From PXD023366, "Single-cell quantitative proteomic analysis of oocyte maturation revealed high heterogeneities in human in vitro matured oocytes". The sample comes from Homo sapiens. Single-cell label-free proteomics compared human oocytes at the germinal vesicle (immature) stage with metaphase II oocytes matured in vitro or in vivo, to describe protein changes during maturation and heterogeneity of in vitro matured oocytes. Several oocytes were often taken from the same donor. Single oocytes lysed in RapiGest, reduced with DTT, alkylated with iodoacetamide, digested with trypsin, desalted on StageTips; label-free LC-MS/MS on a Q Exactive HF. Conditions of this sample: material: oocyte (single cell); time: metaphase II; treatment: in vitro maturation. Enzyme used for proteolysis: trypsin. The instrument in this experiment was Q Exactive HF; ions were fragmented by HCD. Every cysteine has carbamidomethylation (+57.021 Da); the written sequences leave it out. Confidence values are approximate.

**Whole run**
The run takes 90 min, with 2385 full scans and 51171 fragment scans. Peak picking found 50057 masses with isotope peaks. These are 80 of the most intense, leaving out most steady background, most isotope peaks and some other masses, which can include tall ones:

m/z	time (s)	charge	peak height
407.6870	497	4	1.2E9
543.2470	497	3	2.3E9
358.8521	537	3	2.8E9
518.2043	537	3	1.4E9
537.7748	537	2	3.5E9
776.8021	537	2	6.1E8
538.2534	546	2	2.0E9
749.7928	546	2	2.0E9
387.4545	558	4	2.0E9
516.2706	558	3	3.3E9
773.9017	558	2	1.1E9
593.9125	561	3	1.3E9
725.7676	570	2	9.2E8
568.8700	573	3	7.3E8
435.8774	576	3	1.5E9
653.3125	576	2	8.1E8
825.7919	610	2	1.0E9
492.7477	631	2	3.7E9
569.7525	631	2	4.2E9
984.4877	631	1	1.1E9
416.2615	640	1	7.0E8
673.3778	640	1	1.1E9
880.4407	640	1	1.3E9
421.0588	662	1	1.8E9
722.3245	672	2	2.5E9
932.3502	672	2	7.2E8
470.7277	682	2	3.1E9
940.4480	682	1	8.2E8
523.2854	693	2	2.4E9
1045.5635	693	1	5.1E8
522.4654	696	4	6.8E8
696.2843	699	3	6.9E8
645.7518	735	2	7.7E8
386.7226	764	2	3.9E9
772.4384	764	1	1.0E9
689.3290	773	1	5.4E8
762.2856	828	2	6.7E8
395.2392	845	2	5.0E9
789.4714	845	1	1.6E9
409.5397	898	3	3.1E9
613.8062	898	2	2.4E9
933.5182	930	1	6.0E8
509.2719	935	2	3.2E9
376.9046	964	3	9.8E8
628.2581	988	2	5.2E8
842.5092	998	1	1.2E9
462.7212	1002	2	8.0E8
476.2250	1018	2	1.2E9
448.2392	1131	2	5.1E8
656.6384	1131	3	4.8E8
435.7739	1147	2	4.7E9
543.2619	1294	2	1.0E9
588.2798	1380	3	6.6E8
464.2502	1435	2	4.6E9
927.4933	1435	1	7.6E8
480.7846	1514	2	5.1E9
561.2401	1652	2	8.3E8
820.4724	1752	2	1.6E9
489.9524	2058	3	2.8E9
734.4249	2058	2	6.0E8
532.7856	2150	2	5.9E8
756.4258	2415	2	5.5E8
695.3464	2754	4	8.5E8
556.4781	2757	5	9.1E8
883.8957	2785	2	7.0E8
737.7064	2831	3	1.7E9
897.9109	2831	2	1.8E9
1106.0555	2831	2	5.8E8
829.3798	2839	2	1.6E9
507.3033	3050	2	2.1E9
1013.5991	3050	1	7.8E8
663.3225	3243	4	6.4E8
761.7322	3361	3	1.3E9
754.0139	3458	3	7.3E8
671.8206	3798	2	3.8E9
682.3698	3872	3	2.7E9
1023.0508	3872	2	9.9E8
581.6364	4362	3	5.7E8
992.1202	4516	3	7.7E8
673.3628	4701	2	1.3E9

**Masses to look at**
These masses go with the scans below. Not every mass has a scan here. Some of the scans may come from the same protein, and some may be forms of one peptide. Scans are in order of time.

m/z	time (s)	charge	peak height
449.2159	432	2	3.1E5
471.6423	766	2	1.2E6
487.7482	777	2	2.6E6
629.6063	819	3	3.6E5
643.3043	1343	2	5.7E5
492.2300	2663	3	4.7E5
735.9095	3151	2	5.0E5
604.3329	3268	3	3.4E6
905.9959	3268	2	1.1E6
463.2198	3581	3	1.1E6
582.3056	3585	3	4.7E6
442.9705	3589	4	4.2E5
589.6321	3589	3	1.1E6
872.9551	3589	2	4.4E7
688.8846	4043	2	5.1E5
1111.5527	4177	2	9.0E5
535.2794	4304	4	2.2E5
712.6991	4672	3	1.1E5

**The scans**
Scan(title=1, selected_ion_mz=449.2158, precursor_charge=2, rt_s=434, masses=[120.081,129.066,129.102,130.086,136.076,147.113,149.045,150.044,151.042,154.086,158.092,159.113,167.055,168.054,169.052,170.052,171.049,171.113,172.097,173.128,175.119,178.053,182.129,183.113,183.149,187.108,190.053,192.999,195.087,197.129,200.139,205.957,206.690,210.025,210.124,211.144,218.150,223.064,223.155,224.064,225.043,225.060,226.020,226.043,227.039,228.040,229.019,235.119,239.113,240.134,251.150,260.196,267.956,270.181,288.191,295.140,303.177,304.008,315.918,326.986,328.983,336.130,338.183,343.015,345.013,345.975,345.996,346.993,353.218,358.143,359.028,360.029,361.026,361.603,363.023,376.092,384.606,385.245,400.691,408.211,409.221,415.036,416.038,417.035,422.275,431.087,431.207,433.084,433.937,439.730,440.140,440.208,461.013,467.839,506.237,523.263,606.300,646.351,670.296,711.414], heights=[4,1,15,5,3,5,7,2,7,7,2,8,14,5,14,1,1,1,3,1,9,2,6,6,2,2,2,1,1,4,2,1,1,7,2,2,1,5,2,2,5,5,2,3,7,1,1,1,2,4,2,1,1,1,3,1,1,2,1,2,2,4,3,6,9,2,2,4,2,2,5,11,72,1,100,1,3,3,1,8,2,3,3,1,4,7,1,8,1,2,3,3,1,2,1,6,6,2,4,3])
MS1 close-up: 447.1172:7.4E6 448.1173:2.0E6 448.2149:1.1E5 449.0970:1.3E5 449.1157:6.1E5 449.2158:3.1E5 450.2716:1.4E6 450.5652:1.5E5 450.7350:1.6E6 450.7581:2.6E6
Peak annotations:
ion	m/z
y_1	175.119
y_2	338.183
y_3	409.221
y_4	523.263
y_5	670.296
y_1-NH3	158.092
y_4-NH3	506.237
y_5-CH4SO	606.300
b_2-H2O	210.124
b_3-NH3	358.143
a_2	200.139
p-H2O++	440.208
immonium Y	136.076
Peptide: QVM(ox)NAYR (highly likely)
Protein: BOS complex subunit NCLN (NCLN, Q969V3)

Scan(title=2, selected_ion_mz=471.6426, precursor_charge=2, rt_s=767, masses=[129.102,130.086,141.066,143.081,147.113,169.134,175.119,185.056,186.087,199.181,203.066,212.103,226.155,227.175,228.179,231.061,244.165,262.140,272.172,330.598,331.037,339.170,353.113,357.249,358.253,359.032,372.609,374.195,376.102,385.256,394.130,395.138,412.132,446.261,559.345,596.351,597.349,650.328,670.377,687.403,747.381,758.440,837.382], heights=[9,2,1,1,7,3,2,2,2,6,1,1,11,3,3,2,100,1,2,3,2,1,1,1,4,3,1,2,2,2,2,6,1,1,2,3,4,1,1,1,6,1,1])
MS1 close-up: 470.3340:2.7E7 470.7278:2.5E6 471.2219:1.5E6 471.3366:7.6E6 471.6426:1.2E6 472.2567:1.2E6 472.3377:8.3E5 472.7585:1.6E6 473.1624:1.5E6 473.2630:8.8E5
Peak annotations: nothing assigned
Peptide: no peptide assigned

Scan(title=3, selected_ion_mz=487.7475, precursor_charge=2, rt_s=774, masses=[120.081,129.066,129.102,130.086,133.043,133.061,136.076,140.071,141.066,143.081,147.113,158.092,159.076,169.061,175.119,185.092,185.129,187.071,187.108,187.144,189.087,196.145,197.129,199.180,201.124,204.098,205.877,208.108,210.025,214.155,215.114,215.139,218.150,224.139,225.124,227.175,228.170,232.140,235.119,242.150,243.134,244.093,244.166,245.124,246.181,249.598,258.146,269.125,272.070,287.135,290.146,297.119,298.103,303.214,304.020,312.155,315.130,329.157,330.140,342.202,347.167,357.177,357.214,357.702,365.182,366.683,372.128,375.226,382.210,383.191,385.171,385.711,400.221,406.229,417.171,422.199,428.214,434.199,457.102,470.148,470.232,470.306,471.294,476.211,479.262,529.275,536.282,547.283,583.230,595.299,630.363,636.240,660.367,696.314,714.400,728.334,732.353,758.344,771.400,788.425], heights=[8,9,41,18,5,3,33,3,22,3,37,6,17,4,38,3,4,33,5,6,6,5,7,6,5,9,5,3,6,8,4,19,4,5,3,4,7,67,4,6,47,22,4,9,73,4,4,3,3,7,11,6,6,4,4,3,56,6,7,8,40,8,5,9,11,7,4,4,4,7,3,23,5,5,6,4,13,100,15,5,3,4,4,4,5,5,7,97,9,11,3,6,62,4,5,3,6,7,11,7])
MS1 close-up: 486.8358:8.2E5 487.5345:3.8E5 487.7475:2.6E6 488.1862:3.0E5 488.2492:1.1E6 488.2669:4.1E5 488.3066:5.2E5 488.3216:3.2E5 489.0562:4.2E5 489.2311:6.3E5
Peak annotations:
ion	m/z
y_1	175.119
y_2	232.140
y_3	347.167
y_4	434.199
y_5	547.283
y_6	660.367
y_7	788.425
b_2	187.071
b_3	315.130
b_4	428.214
y_1-NH3	158.092
y_2-NH3	215.114
y_3-H2O	329.157
y_3-NH3	330.140
y_4-NH3	417.171
y_5-H2O	529.275
y_7-NH3	771.400
y_7-H2O++	385.711
b_2-H2O	169.061
b_3-H2O	297.119
b_3-NH3	298.103
a_2	159.076
a_3	287.135
a_4	400.221
int. LL-CO	199.180
int. LS	201.124
int. QL-CO	214.155
int. LL	227.175
int. QL	242.150
int. DQ	244.093
int. DQL	357.177
Peptide: ADQLLSN(deam)GR (almost certain)
Protein: Inactive protein-arginine deiminase type-6 (PADI6, Q6TGC4)

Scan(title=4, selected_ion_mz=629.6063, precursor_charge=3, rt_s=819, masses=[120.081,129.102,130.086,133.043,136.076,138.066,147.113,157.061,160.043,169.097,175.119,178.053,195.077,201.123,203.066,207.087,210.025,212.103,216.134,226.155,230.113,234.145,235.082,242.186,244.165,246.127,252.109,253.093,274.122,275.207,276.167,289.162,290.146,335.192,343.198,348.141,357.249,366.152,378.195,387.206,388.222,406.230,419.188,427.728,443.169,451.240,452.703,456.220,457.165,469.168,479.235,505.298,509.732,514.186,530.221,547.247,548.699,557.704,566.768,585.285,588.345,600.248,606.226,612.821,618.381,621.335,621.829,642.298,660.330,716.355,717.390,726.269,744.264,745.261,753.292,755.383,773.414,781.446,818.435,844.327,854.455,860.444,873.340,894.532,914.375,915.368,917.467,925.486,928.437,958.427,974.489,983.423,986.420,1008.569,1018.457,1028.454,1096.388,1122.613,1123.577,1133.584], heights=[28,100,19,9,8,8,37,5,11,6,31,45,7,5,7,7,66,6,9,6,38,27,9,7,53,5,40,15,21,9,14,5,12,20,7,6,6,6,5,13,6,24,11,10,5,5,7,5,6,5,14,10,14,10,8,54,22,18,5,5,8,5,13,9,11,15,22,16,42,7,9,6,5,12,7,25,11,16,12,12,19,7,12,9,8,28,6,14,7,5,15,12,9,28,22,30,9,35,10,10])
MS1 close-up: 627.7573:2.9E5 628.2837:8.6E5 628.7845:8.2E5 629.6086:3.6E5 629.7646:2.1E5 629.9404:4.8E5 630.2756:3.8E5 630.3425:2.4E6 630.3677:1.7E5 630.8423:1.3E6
Peak annotations:
ion	m/z
y_1	175.119
y_2	290.146
y_3	419.188
y_4	547.247
y_5	660.330
y_6	773.414
y_7	860.444
y_8	917.467
y_9	974.489
b_2	203.066
b_4	469.168
b_5	606.226
b_6	753.292
b_7++	457.165
b_9++	514.186
b_10++	557.704
y_4-NH3	530.221
y_9-NH3++	479.235
b_10-H2O	1096.388
b_10-H2O++	548.699
immonium F	120.081
immonium C(cam)	133.043
Peptide: SDEHHFCGGSLIQEDR (almost certain)
Protein: Ovochymase-1 (OVCH1, Q7RTY7)
Probably mixed in: HNNLYLVATSK (2+, m/z 630.34): y_1 147.113, y_2 234.145, b_2 252.109, y_3 335.192, b_3 366.152, y_4 406.230, y_5 505.298, y_6 618.381, b_5 642.298, b_6 755.383, y_7 781.446, b_7 854.455, y_8 894.532, b_8 925.486, y_9 1008.569, y_10 1122.613

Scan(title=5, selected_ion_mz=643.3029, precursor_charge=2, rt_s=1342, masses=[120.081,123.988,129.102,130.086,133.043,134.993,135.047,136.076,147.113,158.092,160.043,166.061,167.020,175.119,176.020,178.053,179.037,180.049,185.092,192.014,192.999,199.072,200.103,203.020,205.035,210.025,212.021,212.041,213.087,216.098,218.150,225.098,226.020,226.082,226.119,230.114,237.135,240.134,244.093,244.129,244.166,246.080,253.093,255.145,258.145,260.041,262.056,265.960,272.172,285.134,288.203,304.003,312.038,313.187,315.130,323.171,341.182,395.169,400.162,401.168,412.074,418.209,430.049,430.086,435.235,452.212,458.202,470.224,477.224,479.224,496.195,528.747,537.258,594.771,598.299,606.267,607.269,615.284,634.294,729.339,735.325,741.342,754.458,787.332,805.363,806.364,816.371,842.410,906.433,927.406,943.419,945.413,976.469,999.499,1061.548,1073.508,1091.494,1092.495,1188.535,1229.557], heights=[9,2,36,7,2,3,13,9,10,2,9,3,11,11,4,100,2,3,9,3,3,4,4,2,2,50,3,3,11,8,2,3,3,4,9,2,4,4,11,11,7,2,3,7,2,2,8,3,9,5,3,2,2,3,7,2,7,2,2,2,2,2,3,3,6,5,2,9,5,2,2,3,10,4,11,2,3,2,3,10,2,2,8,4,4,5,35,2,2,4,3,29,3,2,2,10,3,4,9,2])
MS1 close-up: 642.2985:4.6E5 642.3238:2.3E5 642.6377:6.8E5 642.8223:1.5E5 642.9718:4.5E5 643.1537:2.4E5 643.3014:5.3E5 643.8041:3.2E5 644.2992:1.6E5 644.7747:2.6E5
Peak annotations:
ion	m/z
y_1	175.119
y_2	272.172
y_3	435.235
y_4	598.299
y_5	729.339
y_6	816.371
y_7	945.413
y_8	1073.508
y_8++	537.258
y_9	1188.535
y_9++	594.771
b_2	213.087
b_3	341.182
b_4	470.224
y_1-NH3	158.092
y_2-NH3	255.145
y_3-NH3	418.209
y_7-H2O	927.406
y_8-NH3++	528.747
b_3-H2O	323.171
b_4-H2O	452.212
a_2	185.092
a_3	313.187
p-H2O++	634.294
immonium Y	136.076
Peptide: PDKESMYYPR (highly likely)
Protein: Ganglioside-induced differentiation-associated protein 1 (GDAP1, Q8TB36)

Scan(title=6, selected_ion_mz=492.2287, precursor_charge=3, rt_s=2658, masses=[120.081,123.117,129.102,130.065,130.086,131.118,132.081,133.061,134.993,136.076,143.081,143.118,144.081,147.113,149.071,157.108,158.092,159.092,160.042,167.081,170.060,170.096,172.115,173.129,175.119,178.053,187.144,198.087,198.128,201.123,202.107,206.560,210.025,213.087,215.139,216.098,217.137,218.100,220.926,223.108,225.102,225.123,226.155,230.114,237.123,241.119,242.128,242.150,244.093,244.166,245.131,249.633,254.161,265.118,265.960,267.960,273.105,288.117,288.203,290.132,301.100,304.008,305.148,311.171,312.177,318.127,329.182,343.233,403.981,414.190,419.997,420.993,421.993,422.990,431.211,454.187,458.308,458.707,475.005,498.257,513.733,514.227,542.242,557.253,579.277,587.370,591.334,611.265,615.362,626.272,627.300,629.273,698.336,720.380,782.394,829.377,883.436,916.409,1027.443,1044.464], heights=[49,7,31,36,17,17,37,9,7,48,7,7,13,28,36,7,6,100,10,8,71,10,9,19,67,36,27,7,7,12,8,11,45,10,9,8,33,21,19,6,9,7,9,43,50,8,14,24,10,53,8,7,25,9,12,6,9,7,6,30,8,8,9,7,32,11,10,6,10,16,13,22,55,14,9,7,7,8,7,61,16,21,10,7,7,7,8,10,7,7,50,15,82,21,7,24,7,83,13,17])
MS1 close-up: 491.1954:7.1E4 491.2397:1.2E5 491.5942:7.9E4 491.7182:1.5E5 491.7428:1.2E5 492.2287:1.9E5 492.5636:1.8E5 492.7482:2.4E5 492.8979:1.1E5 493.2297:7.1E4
Peak annotations:
ion	m/z
y_1	175.119
y_2	312.177
y_3	498.257
y_3++	249.633
y_4	627.300
y_5	698.336
y_6	829.377
y_7	916.409
y_7++	458.707
y_8	1044.464
y_9++	579.277
b_2	318.127
b_3	431.211
y_1-H2O	157.108
y_1-NH3	158.092
y_3-NH3++	241.119
y_4-H2O++	305.148
y_8-NH3	1027.443
y_8-H2O++	513.733
y_8-NH3++	514.227
b_4-NH3	542.242
b_5-NH3	629.273
a_2	290.132
int. LQS-H2O	311.171
int. LQS	329.182
immonium W	159.092
Peptide: WMLQSMAEWHR (almost certain)
Protein: Developmental pluripotency-associated 5 protein (DPPA5, A6NC42)

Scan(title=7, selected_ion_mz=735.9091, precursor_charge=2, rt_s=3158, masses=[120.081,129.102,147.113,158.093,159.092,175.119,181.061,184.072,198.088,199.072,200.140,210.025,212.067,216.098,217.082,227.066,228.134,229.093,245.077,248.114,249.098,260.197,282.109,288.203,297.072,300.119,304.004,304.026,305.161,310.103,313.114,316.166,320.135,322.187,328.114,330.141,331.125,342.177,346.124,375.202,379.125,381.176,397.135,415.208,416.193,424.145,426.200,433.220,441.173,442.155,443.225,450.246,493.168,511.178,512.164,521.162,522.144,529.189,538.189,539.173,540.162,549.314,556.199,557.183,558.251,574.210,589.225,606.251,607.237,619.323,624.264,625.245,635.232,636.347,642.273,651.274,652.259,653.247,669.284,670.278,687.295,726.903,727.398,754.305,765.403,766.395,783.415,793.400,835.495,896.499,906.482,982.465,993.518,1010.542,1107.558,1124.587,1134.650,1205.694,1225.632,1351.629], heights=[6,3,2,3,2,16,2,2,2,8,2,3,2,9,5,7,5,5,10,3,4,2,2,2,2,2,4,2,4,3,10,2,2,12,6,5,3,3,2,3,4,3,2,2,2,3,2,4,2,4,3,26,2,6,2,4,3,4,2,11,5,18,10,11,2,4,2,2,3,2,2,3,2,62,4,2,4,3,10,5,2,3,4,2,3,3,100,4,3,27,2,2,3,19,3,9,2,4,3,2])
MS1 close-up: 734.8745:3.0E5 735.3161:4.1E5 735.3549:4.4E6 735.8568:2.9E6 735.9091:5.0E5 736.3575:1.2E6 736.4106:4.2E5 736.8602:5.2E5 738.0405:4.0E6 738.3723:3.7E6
Peak annotations:
ion	m/z
y_1	147.113
y_2	260.197
y_7	835.495
y_9	1134.650
y_10	1205.694
y_1-H2O	129.102
b_2-H2O	248.114
b_2-NH3	249.098
b_3-NH3	320.135
p-H2O++	726.903
p-NH3++	727.398
immonium W	159.092
Peptide: QHAWLPLTIEIK with a sodium ion in place of a proton (+21.982 Da); the site is not settled (less likely); else QHALWPLTIEIK + a sodium ion in place of a proton (+21.982 Da) (site open) (less likely)
Protein: T-cell leukemia/lymphoma protein 1A (TCL1A, P56279), if the peptide is right

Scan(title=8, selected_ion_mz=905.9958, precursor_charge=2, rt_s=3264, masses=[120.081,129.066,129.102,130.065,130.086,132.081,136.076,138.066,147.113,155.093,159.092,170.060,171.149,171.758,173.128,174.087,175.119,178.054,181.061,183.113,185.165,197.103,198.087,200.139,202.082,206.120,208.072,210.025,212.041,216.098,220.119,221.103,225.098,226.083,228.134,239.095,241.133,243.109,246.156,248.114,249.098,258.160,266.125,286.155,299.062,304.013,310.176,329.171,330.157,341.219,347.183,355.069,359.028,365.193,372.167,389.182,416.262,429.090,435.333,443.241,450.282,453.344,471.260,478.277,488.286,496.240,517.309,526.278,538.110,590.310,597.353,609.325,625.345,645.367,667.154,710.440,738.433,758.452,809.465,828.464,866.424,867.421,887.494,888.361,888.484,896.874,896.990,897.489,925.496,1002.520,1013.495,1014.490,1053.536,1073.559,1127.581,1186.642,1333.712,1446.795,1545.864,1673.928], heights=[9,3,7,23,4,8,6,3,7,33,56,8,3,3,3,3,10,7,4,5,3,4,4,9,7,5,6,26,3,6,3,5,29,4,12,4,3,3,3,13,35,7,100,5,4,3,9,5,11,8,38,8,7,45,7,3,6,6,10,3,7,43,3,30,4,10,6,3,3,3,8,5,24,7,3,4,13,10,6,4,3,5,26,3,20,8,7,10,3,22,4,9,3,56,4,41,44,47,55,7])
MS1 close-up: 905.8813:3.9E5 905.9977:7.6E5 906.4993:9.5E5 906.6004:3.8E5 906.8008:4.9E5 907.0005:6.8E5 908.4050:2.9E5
Peak annotations:
ion	m/z
y_1	175.119
y_2	246.156
y_4	416.262
y_5	517.309
y_6	645.367
y_7	758.452
y_8	887.494
y_9	1002.520
y_10	1073.559
y_11	1186.642
y_12	1333.712
y_13	1446.795
y_14	1545.864
y_15	1673.928
b_2	266.125
b_3	365.193
b_4	478.277
b_5	625.345
b_6	738.433
b_7	809.465
b_9	1053.536
y_15-H2O++	828.464
b_2-H2O	248.114
b_2-NH3	249.098
b_3-H2O	347.183
a_4	450.282
a_5	597.353
a_6	710.440
p-H2O++	896.990
p-NH3++	897.489
int. QV-CO	200.139
int. QV	228.134
int. QVL	341.219
int. QVLF	488.286
immonium F	120.081
Peptide: HQVLFIADEIQTGLAR (almost certain)
Protein: Ornithine aminotransferase, mitochondrial (OAT, P04181)

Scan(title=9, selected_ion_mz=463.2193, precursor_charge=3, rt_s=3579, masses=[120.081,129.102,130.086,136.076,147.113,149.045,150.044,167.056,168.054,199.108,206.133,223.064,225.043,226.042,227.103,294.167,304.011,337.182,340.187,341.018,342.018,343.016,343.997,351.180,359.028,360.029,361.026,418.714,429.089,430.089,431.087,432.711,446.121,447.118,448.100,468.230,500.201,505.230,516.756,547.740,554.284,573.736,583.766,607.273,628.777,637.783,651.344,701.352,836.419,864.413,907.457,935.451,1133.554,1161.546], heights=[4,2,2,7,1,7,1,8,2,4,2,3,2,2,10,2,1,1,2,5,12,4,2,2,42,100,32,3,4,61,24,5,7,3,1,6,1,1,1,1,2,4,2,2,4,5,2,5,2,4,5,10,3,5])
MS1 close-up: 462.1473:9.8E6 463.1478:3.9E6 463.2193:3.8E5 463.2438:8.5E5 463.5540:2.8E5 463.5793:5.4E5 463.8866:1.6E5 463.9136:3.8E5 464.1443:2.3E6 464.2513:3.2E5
Peak annotations: nothing assigned
Peptide: unknown

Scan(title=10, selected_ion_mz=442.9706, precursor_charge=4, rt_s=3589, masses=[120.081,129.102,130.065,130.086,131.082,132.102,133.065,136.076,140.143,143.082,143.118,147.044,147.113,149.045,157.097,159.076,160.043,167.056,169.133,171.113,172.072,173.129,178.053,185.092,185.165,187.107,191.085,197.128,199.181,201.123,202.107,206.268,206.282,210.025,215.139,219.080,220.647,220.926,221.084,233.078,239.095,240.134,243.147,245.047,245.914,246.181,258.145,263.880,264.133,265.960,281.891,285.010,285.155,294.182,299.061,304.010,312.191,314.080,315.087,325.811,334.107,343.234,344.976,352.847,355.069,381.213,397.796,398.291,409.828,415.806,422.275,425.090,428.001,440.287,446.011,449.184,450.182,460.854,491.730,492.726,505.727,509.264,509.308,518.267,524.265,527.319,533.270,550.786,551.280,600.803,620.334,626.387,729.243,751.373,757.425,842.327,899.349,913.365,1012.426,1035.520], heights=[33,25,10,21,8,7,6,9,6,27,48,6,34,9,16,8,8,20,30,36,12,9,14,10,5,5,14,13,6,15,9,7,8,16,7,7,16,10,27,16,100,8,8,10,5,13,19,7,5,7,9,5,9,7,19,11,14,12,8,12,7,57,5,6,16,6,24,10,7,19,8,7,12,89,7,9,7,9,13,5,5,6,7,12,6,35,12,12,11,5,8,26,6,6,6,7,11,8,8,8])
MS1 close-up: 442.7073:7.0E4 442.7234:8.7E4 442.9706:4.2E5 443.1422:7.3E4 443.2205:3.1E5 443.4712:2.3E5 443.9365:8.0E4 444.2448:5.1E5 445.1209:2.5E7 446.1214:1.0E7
Peak annotations:
ion	m/z
y_1	147.113
y_2	246.181
y_3	343.234
y_4	440.287
y_4++	220.647
y_5	527.319
y_6	626.387
y_7	757.425
b_2	171.113
b_3	258.145
b_9	899.349
b_10	1012.426
y_1-H2O	129.102
y_1-NH3	130.086
y_4-H2O	422.275
y_5-H2O	509.308
b_3-H2O	240.134
a_2	143.118
int. IGN	285.155
int. PPV	294.182
int. VSPP	381.213
Peptide: VASMDSIGNLMVSPPVK plus an aluminium ion in place of three protons (+23.958 Da), site not determined (highly likely)
Protein: Inactive protein-arginine deiminase type-6 (PADI6, Q6TGC4)

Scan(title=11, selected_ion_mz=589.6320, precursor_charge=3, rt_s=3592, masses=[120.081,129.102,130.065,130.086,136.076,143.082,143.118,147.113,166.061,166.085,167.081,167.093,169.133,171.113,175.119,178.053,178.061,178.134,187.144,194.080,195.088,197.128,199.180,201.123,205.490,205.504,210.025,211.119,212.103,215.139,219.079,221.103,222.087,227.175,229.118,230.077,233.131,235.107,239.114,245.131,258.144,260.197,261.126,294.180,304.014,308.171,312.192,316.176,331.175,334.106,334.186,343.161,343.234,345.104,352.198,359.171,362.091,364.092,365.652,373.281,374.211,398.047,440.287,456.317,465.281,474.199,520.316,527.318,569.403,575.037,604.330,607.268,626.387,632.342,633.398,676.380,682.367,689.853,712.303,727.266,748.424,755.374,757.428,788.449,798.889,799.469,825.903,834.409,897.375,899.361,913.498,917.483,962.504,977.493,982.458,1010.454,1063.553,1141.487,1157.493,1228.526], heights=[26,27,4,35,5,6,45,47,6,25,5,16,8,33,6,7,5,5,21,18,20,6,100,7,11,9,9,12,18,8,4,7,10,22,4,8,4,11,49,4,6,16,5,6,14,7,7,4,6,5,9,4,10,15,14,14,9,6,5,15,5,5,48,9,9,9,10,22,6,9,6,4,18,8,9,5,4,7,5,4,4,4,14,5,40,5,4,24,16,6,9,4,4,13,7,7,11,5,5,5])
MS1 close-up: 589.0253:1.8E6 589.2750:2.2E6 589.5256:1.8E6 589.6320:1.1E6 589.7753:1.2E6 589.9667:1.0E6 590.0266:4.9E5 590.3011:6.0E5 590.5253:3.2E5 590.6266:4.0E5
Peak annotations: nothing assigned
Peptide: not identified

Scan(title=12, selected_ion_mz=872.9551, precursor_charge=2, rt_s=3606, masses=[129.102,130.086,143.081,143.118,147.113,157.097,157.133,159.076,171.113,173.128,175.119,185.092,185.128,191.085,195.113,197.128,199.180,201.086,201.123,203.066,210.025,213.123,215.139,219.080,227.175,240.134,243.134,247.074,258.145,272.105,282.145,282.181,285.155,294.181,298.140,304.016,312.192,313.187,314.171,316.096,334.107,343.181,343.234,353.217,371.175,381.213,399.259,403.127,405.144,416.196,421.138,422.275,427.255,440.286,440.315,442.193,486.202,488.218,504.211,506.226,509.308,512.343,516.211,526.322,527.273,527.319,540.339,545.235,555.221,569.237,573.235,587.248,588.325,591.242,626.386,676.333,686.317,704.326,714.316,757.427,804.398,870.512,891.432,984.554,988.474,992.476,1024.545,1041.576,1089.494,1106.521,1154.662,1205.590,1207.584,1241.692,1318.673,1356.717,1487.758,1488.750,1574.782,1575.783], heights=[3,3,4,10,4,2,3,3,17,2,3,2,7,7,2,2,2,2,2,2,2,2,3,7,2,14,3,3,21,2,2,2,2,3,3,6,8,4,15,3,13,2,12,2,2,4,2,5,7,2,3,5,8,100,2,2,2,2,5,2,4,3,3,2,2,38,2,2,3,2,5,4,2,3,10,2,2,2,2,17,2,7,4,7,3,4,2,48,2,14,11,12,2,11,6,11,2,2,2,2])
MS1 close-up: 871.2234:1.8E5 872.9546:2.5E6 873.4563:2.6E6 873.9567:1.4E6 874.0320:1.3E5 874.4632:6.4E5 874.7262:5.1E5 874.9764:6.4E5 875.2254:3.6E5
Against scan 10, the neutral mass is about 23.96 Da lighter. Recurring here: scan 10's b_2, b_3, y_1, y_3, y_4, y_5, y_6 and y_7. Moved by the same mass: scan 10's b_10 to 988.474.
Peak annotations:
ion	m/z
y_1	147.113
y_3	343.234
y_4	440.286
y_5	527.319
y_6	626.386
y_7	757.427
y_8	870.512
y_9	984.554
y_10	1041.576
y_11	1154.662
y_12	1241.692
y_13	1356.717
y_14	1487.758
y_15	1574.782
b_2	171.113
b_3	258.145
b_5	504.211
b_6	591.242
b_7	704.326
b_10	988.474
y_1-H2O	129.102
y_1-NH3	130.086
y_4-H2O	422.275
y_5-H2O	509.308
y_10-NH3	1024.545
b_3-H2O	240.134
b_4-H2O	371.175
b_5-H2O	486.202
b_6-H2O	573.235
b_7-H2O	686.317
a_2	143.118
a_7	676.333
int. SP-CO	157.097
int. AS	159.076
int. SI-CO	173.128
int. SP	185.092
int. SM-CO	191.085
int. PP	195.113
int. PV	197.128
int. SI	201.123
int. DS	203.066
int. SM	219.080
int. MD	247.074
int. SPP	282.145
int. IGN	285.155
int. PPV	294.181
int. SMD-H2O	316.096
int. SMD	334.107
int. VSPP	381.213
int. ASMD	405.144
int. GNLM	416.196
int. SMDS	421.138
y_14 iso1	1488.750
y_15 iso1	1575.783
Peptide: VASMDSIGNLMVSPPVK (almost certain)
Protein: Inactive protein-arginine deiminase type-6 (PADI6, Q6TGC4)

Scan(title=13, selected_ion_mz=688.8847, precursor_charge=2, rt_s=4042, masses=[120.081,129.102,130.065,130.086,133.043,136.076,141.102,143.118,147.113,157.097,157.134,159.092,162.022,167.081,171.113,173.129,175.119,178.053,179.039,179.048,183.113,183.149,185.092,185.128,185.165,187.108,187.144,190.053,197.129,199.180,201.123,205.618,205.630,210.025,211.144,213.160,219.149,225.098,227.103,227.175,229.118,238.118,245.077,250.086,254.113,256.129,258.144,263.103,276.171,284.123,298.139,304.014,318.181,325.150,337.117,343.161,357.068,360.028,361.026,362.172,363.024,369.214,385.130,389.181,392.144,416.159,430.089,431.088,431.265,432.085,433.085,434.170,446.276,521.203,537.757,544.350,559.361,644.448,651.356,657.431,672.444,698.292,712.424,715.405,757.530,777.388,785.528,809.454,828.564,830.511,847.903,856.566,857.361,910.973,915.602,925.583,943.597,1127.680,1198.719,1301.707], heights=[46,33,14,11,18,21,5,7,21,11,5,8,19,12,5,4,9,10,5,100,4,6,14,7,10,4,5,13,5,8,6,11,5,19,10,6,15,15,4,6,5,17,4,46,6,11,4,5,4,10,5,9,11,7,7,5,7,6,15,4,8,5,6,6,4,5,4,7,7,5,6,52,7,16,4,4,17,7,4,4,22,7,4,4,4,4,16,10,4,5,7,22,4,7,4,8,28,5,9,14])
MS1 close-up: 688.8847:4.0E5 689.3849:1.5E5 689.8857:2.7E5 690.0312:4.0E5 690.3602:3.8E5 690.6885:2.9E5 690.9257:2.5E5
Peak annotations:
ion	m/z
y_1	179.048
y_2	250.086
y_3	337.117
y_4	434.170
y_5	521.203
b_4	446.276
b_5	559.361
b_6	672.444
b_7	785.528
b_8	856.566
b_9	943.597
b_11	1127.680
b_12	1198.719
y_4-H2O	416.159
b_9-H2O	925.583
a_6	644.448
a_7	757.530
a_9	915.602
int. ASP-H2O	238.118
int. ASP	256.129
int. GFL	318.181
int. ASPS	343.161
int. LASP	369.214
int. GFLL	431.265
immonium F	120.081
immonium C(cam)	133.043
Peptide: KGFLLLLASPSAC (almost certain)
Protein: Inactive protein-arginine deiminase type-6 (PADI6, Q6TGC4)

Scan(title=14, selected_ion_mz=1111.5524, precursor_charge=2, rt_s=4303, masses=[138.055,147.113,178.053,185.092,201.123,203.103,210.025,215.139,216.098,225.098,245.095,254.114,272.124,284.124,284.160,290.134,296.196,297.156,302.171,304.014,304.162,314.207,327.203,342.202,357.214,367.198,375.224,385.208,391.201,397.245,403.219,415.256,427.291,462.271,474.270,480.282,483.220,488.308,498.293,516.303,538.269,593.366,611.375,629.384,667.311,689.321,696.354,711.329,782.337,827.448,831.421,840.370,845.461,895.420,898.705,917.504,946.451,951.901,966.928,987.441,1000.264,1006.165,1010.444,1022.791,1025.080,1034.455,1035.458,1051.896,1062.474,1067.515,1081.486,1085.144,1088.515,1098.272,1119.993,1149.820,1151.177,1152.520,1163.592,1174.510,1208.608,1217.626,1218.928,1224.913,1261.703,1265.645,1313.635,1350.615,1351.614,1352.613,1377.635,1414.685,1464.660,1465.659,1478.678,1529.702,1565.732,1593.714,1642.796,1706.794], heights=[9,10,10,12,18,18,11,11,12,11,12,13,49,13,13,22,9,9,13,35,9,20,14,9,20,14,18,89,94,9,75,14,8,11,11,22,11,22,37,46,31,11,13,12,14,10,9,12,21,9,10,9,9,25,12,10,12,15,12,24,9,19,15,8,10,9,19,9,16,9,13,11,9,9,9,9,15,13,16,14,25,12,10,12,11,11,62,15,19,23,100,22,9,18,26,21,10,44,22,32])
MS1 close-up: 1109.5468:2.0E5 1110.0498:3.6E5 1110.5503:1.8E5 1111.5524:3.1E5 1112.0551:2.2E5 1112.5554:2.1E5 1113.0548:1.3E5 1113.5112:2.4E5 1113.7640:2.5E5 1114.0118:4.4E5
Peak annotations:
ion	m/z
y_1	147.113
y_3	391.201
y_4	538.269
y_5	667.311
y_6	782.337
y_7	895.420
y_8	1010.444
y_9	1081.486
y_10	1152.520
y_12	1377.635
y_12++	689.321
y_13	1478.678
y_14	1593.714
y_15	1706.794
b_2	203.103
b_3	290.134
b_4	403.219
b_5	516.303
b_6	629.384
b_8	845.461
y_3-CH4SO	327.203
y_4-CH4SO	474.270
y_7-CH4SO	831.421
y_8-CH4SO	946.451
y_12-CH4SO	1313.635
y_13-CH4SO	1414.685
y_14-CH4SO	1529.702
y_15-CH4SO	1642.796
b_2-H2O	185.092
b_3-H2O	272.124
b_4-H2O	385.208
b_5-H2O	498.293
b_6-H2O	611.375
b_8-H2O	827.448
a_4	375.224
a_5	488.308
int. SL	201.123
int. PM(ox)	245.095
int. TSL-H2O	284.160
int. SLI-H2O	296.196
int. PQA	297.156
int. TSL	302.171
int. SLI	314.207
int. ILD	342.202
int. TSLI	415.256
int. SLIL	427.291
int. PQAAD	483.220
Peptide: TTSLILDTPQAADLDEFPM(ox)K (almost certain)
Protein: Inactive protein-arginine deiminase type-6 (PADI6, Q6TGC4)

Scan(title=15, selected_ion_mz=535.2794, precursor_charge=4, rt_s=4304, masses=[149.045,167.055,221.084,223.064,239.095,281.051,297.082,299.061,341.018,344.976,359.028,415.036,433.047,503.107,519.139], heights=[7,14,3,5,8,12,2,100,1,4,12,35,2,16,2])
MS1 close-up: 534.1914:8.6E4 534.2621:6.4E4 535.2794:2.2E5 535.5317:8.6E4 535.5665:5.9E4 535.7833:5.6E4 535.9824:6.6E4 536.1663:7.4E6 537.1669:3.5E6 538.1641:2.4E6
Peak annotations: nothing assigned
Peptide: no peptide assigned

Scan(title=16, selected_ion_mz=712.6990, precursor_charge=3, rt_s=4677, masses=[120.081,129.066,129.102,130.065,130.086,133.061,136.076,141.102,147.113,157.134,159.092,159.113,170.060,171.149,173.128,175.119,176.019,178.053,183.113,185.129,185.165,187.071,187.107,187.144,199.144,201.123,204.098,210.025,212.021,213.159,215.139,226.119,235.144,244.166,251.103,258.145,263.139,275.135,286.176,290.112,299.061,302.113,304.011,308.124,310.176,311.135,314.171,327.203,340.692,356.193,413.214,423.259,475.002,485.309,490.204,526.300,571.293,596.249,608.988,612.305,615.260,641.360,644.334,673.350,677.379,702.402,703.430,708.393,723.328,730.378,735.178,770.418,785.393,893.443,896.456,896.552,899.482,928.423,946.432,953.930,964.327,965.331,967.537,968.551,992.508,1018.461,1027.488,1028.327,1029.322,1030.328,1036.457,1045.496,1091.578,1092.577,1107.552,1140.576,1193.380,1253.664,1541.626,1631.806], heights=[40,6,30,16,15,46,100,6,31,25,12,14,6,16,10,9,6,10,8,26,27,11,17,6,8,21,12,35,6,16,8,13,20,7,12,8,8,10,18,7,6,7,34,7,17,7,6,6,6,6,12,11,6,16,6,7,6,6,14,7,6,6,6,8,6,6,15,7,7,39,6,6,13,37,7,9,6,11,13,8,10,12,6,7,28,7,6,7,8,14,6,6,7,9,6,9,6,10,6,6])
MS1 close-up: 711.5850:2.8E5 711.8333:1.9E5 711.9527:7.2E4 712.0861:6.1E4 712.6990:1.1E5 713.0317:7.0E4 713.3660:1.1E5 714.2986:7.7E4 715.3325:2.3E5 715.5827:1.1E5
Peak annotations:
ion	m/z
y_1	147.113
y_2	310.176
y_3	423.259
y_5	673.350
y_6	730.378
y_7	893.443
y_8	992.508
y_9	1091.578
b_2	185.129
b_3	314.171
b_9	946.432
b_10	1045.496
y_1-H2O	129.102
y_1-NH3	130.086
y_14-NH3	1631.806
b_9-H2O	928.423
b_10-H2O	1027.488
a_2	157.134
a_3	286.176
int. YGS-H2O	290.112
int. YGS	308.124
immonium Y	136.076
y_9 iso1	1092.577
Peptide: ALESSDLTEVVVYGSYLYK (almost certain)
Protein: Developmental pluripotency-associated 5 protein (DPPA5, A6NC42)

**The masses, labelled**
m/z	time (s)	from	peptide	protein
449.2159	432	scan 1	QVM(ox)NAYR	NCLN
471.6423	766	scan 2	no label	-
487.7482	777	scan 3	ADQLLSN(deam)GR	PADI6
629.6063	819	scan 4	SDEHHFCGGSLIQEDR	OVCH1
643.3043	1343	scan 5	PDKESMYYPR	GDAP1
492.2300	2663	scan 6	WMLQSMAEWHR	DPPA5
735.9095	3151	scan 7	QHAWLPLTIEIK, carrying a sodium ion in place of a proton (+21.982 Da) at an undetermined site (only a guess)	TCL1A, if the peptide is right
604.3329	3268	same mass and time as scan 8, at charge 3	HQVLFIADEIQTGLAR	OAT
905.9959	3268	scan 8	HQVLFIADEIQTGLAR	OAT
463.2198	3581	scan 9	no label	-
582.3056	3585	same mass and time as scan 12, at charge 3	VASMDSIGNLMVSPPVK	PADI6
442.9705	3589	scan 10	VASMDSIGNLMVSPPVK + an aluminium ion in place of three protons (+23.958 Da) (site open)	PADI6
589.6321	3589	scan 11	no label	-
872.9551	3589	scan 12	VASMDSIGNLMVSPPVK	PADI6
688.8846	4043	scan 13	KGFLLLLASPSAC	PADI6
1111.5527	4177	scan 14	TTSLILDTPQAADLDEFPM(ox)K	PADI6
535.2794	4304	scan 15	no label	-
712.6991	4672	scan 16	ALESSDLTEVVVYGSYLYK	DPPA5

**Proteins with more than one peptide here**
- Scans 3, 10, 12, 13 and 14: 4 peptides of Inactive protein-arginine deiminase type-6 (PADI6, Q6TGC4). These scans cover residues 372-391, 410-426, 498-510 and 533-541 of its 694 residues.
- Scans 6 and 16: 2 peptides of Developmental pluripotency-associated 5 protein (DPPA5, A6NC42). These scans cover residues 59-77 and 82-92 of its 116 residues.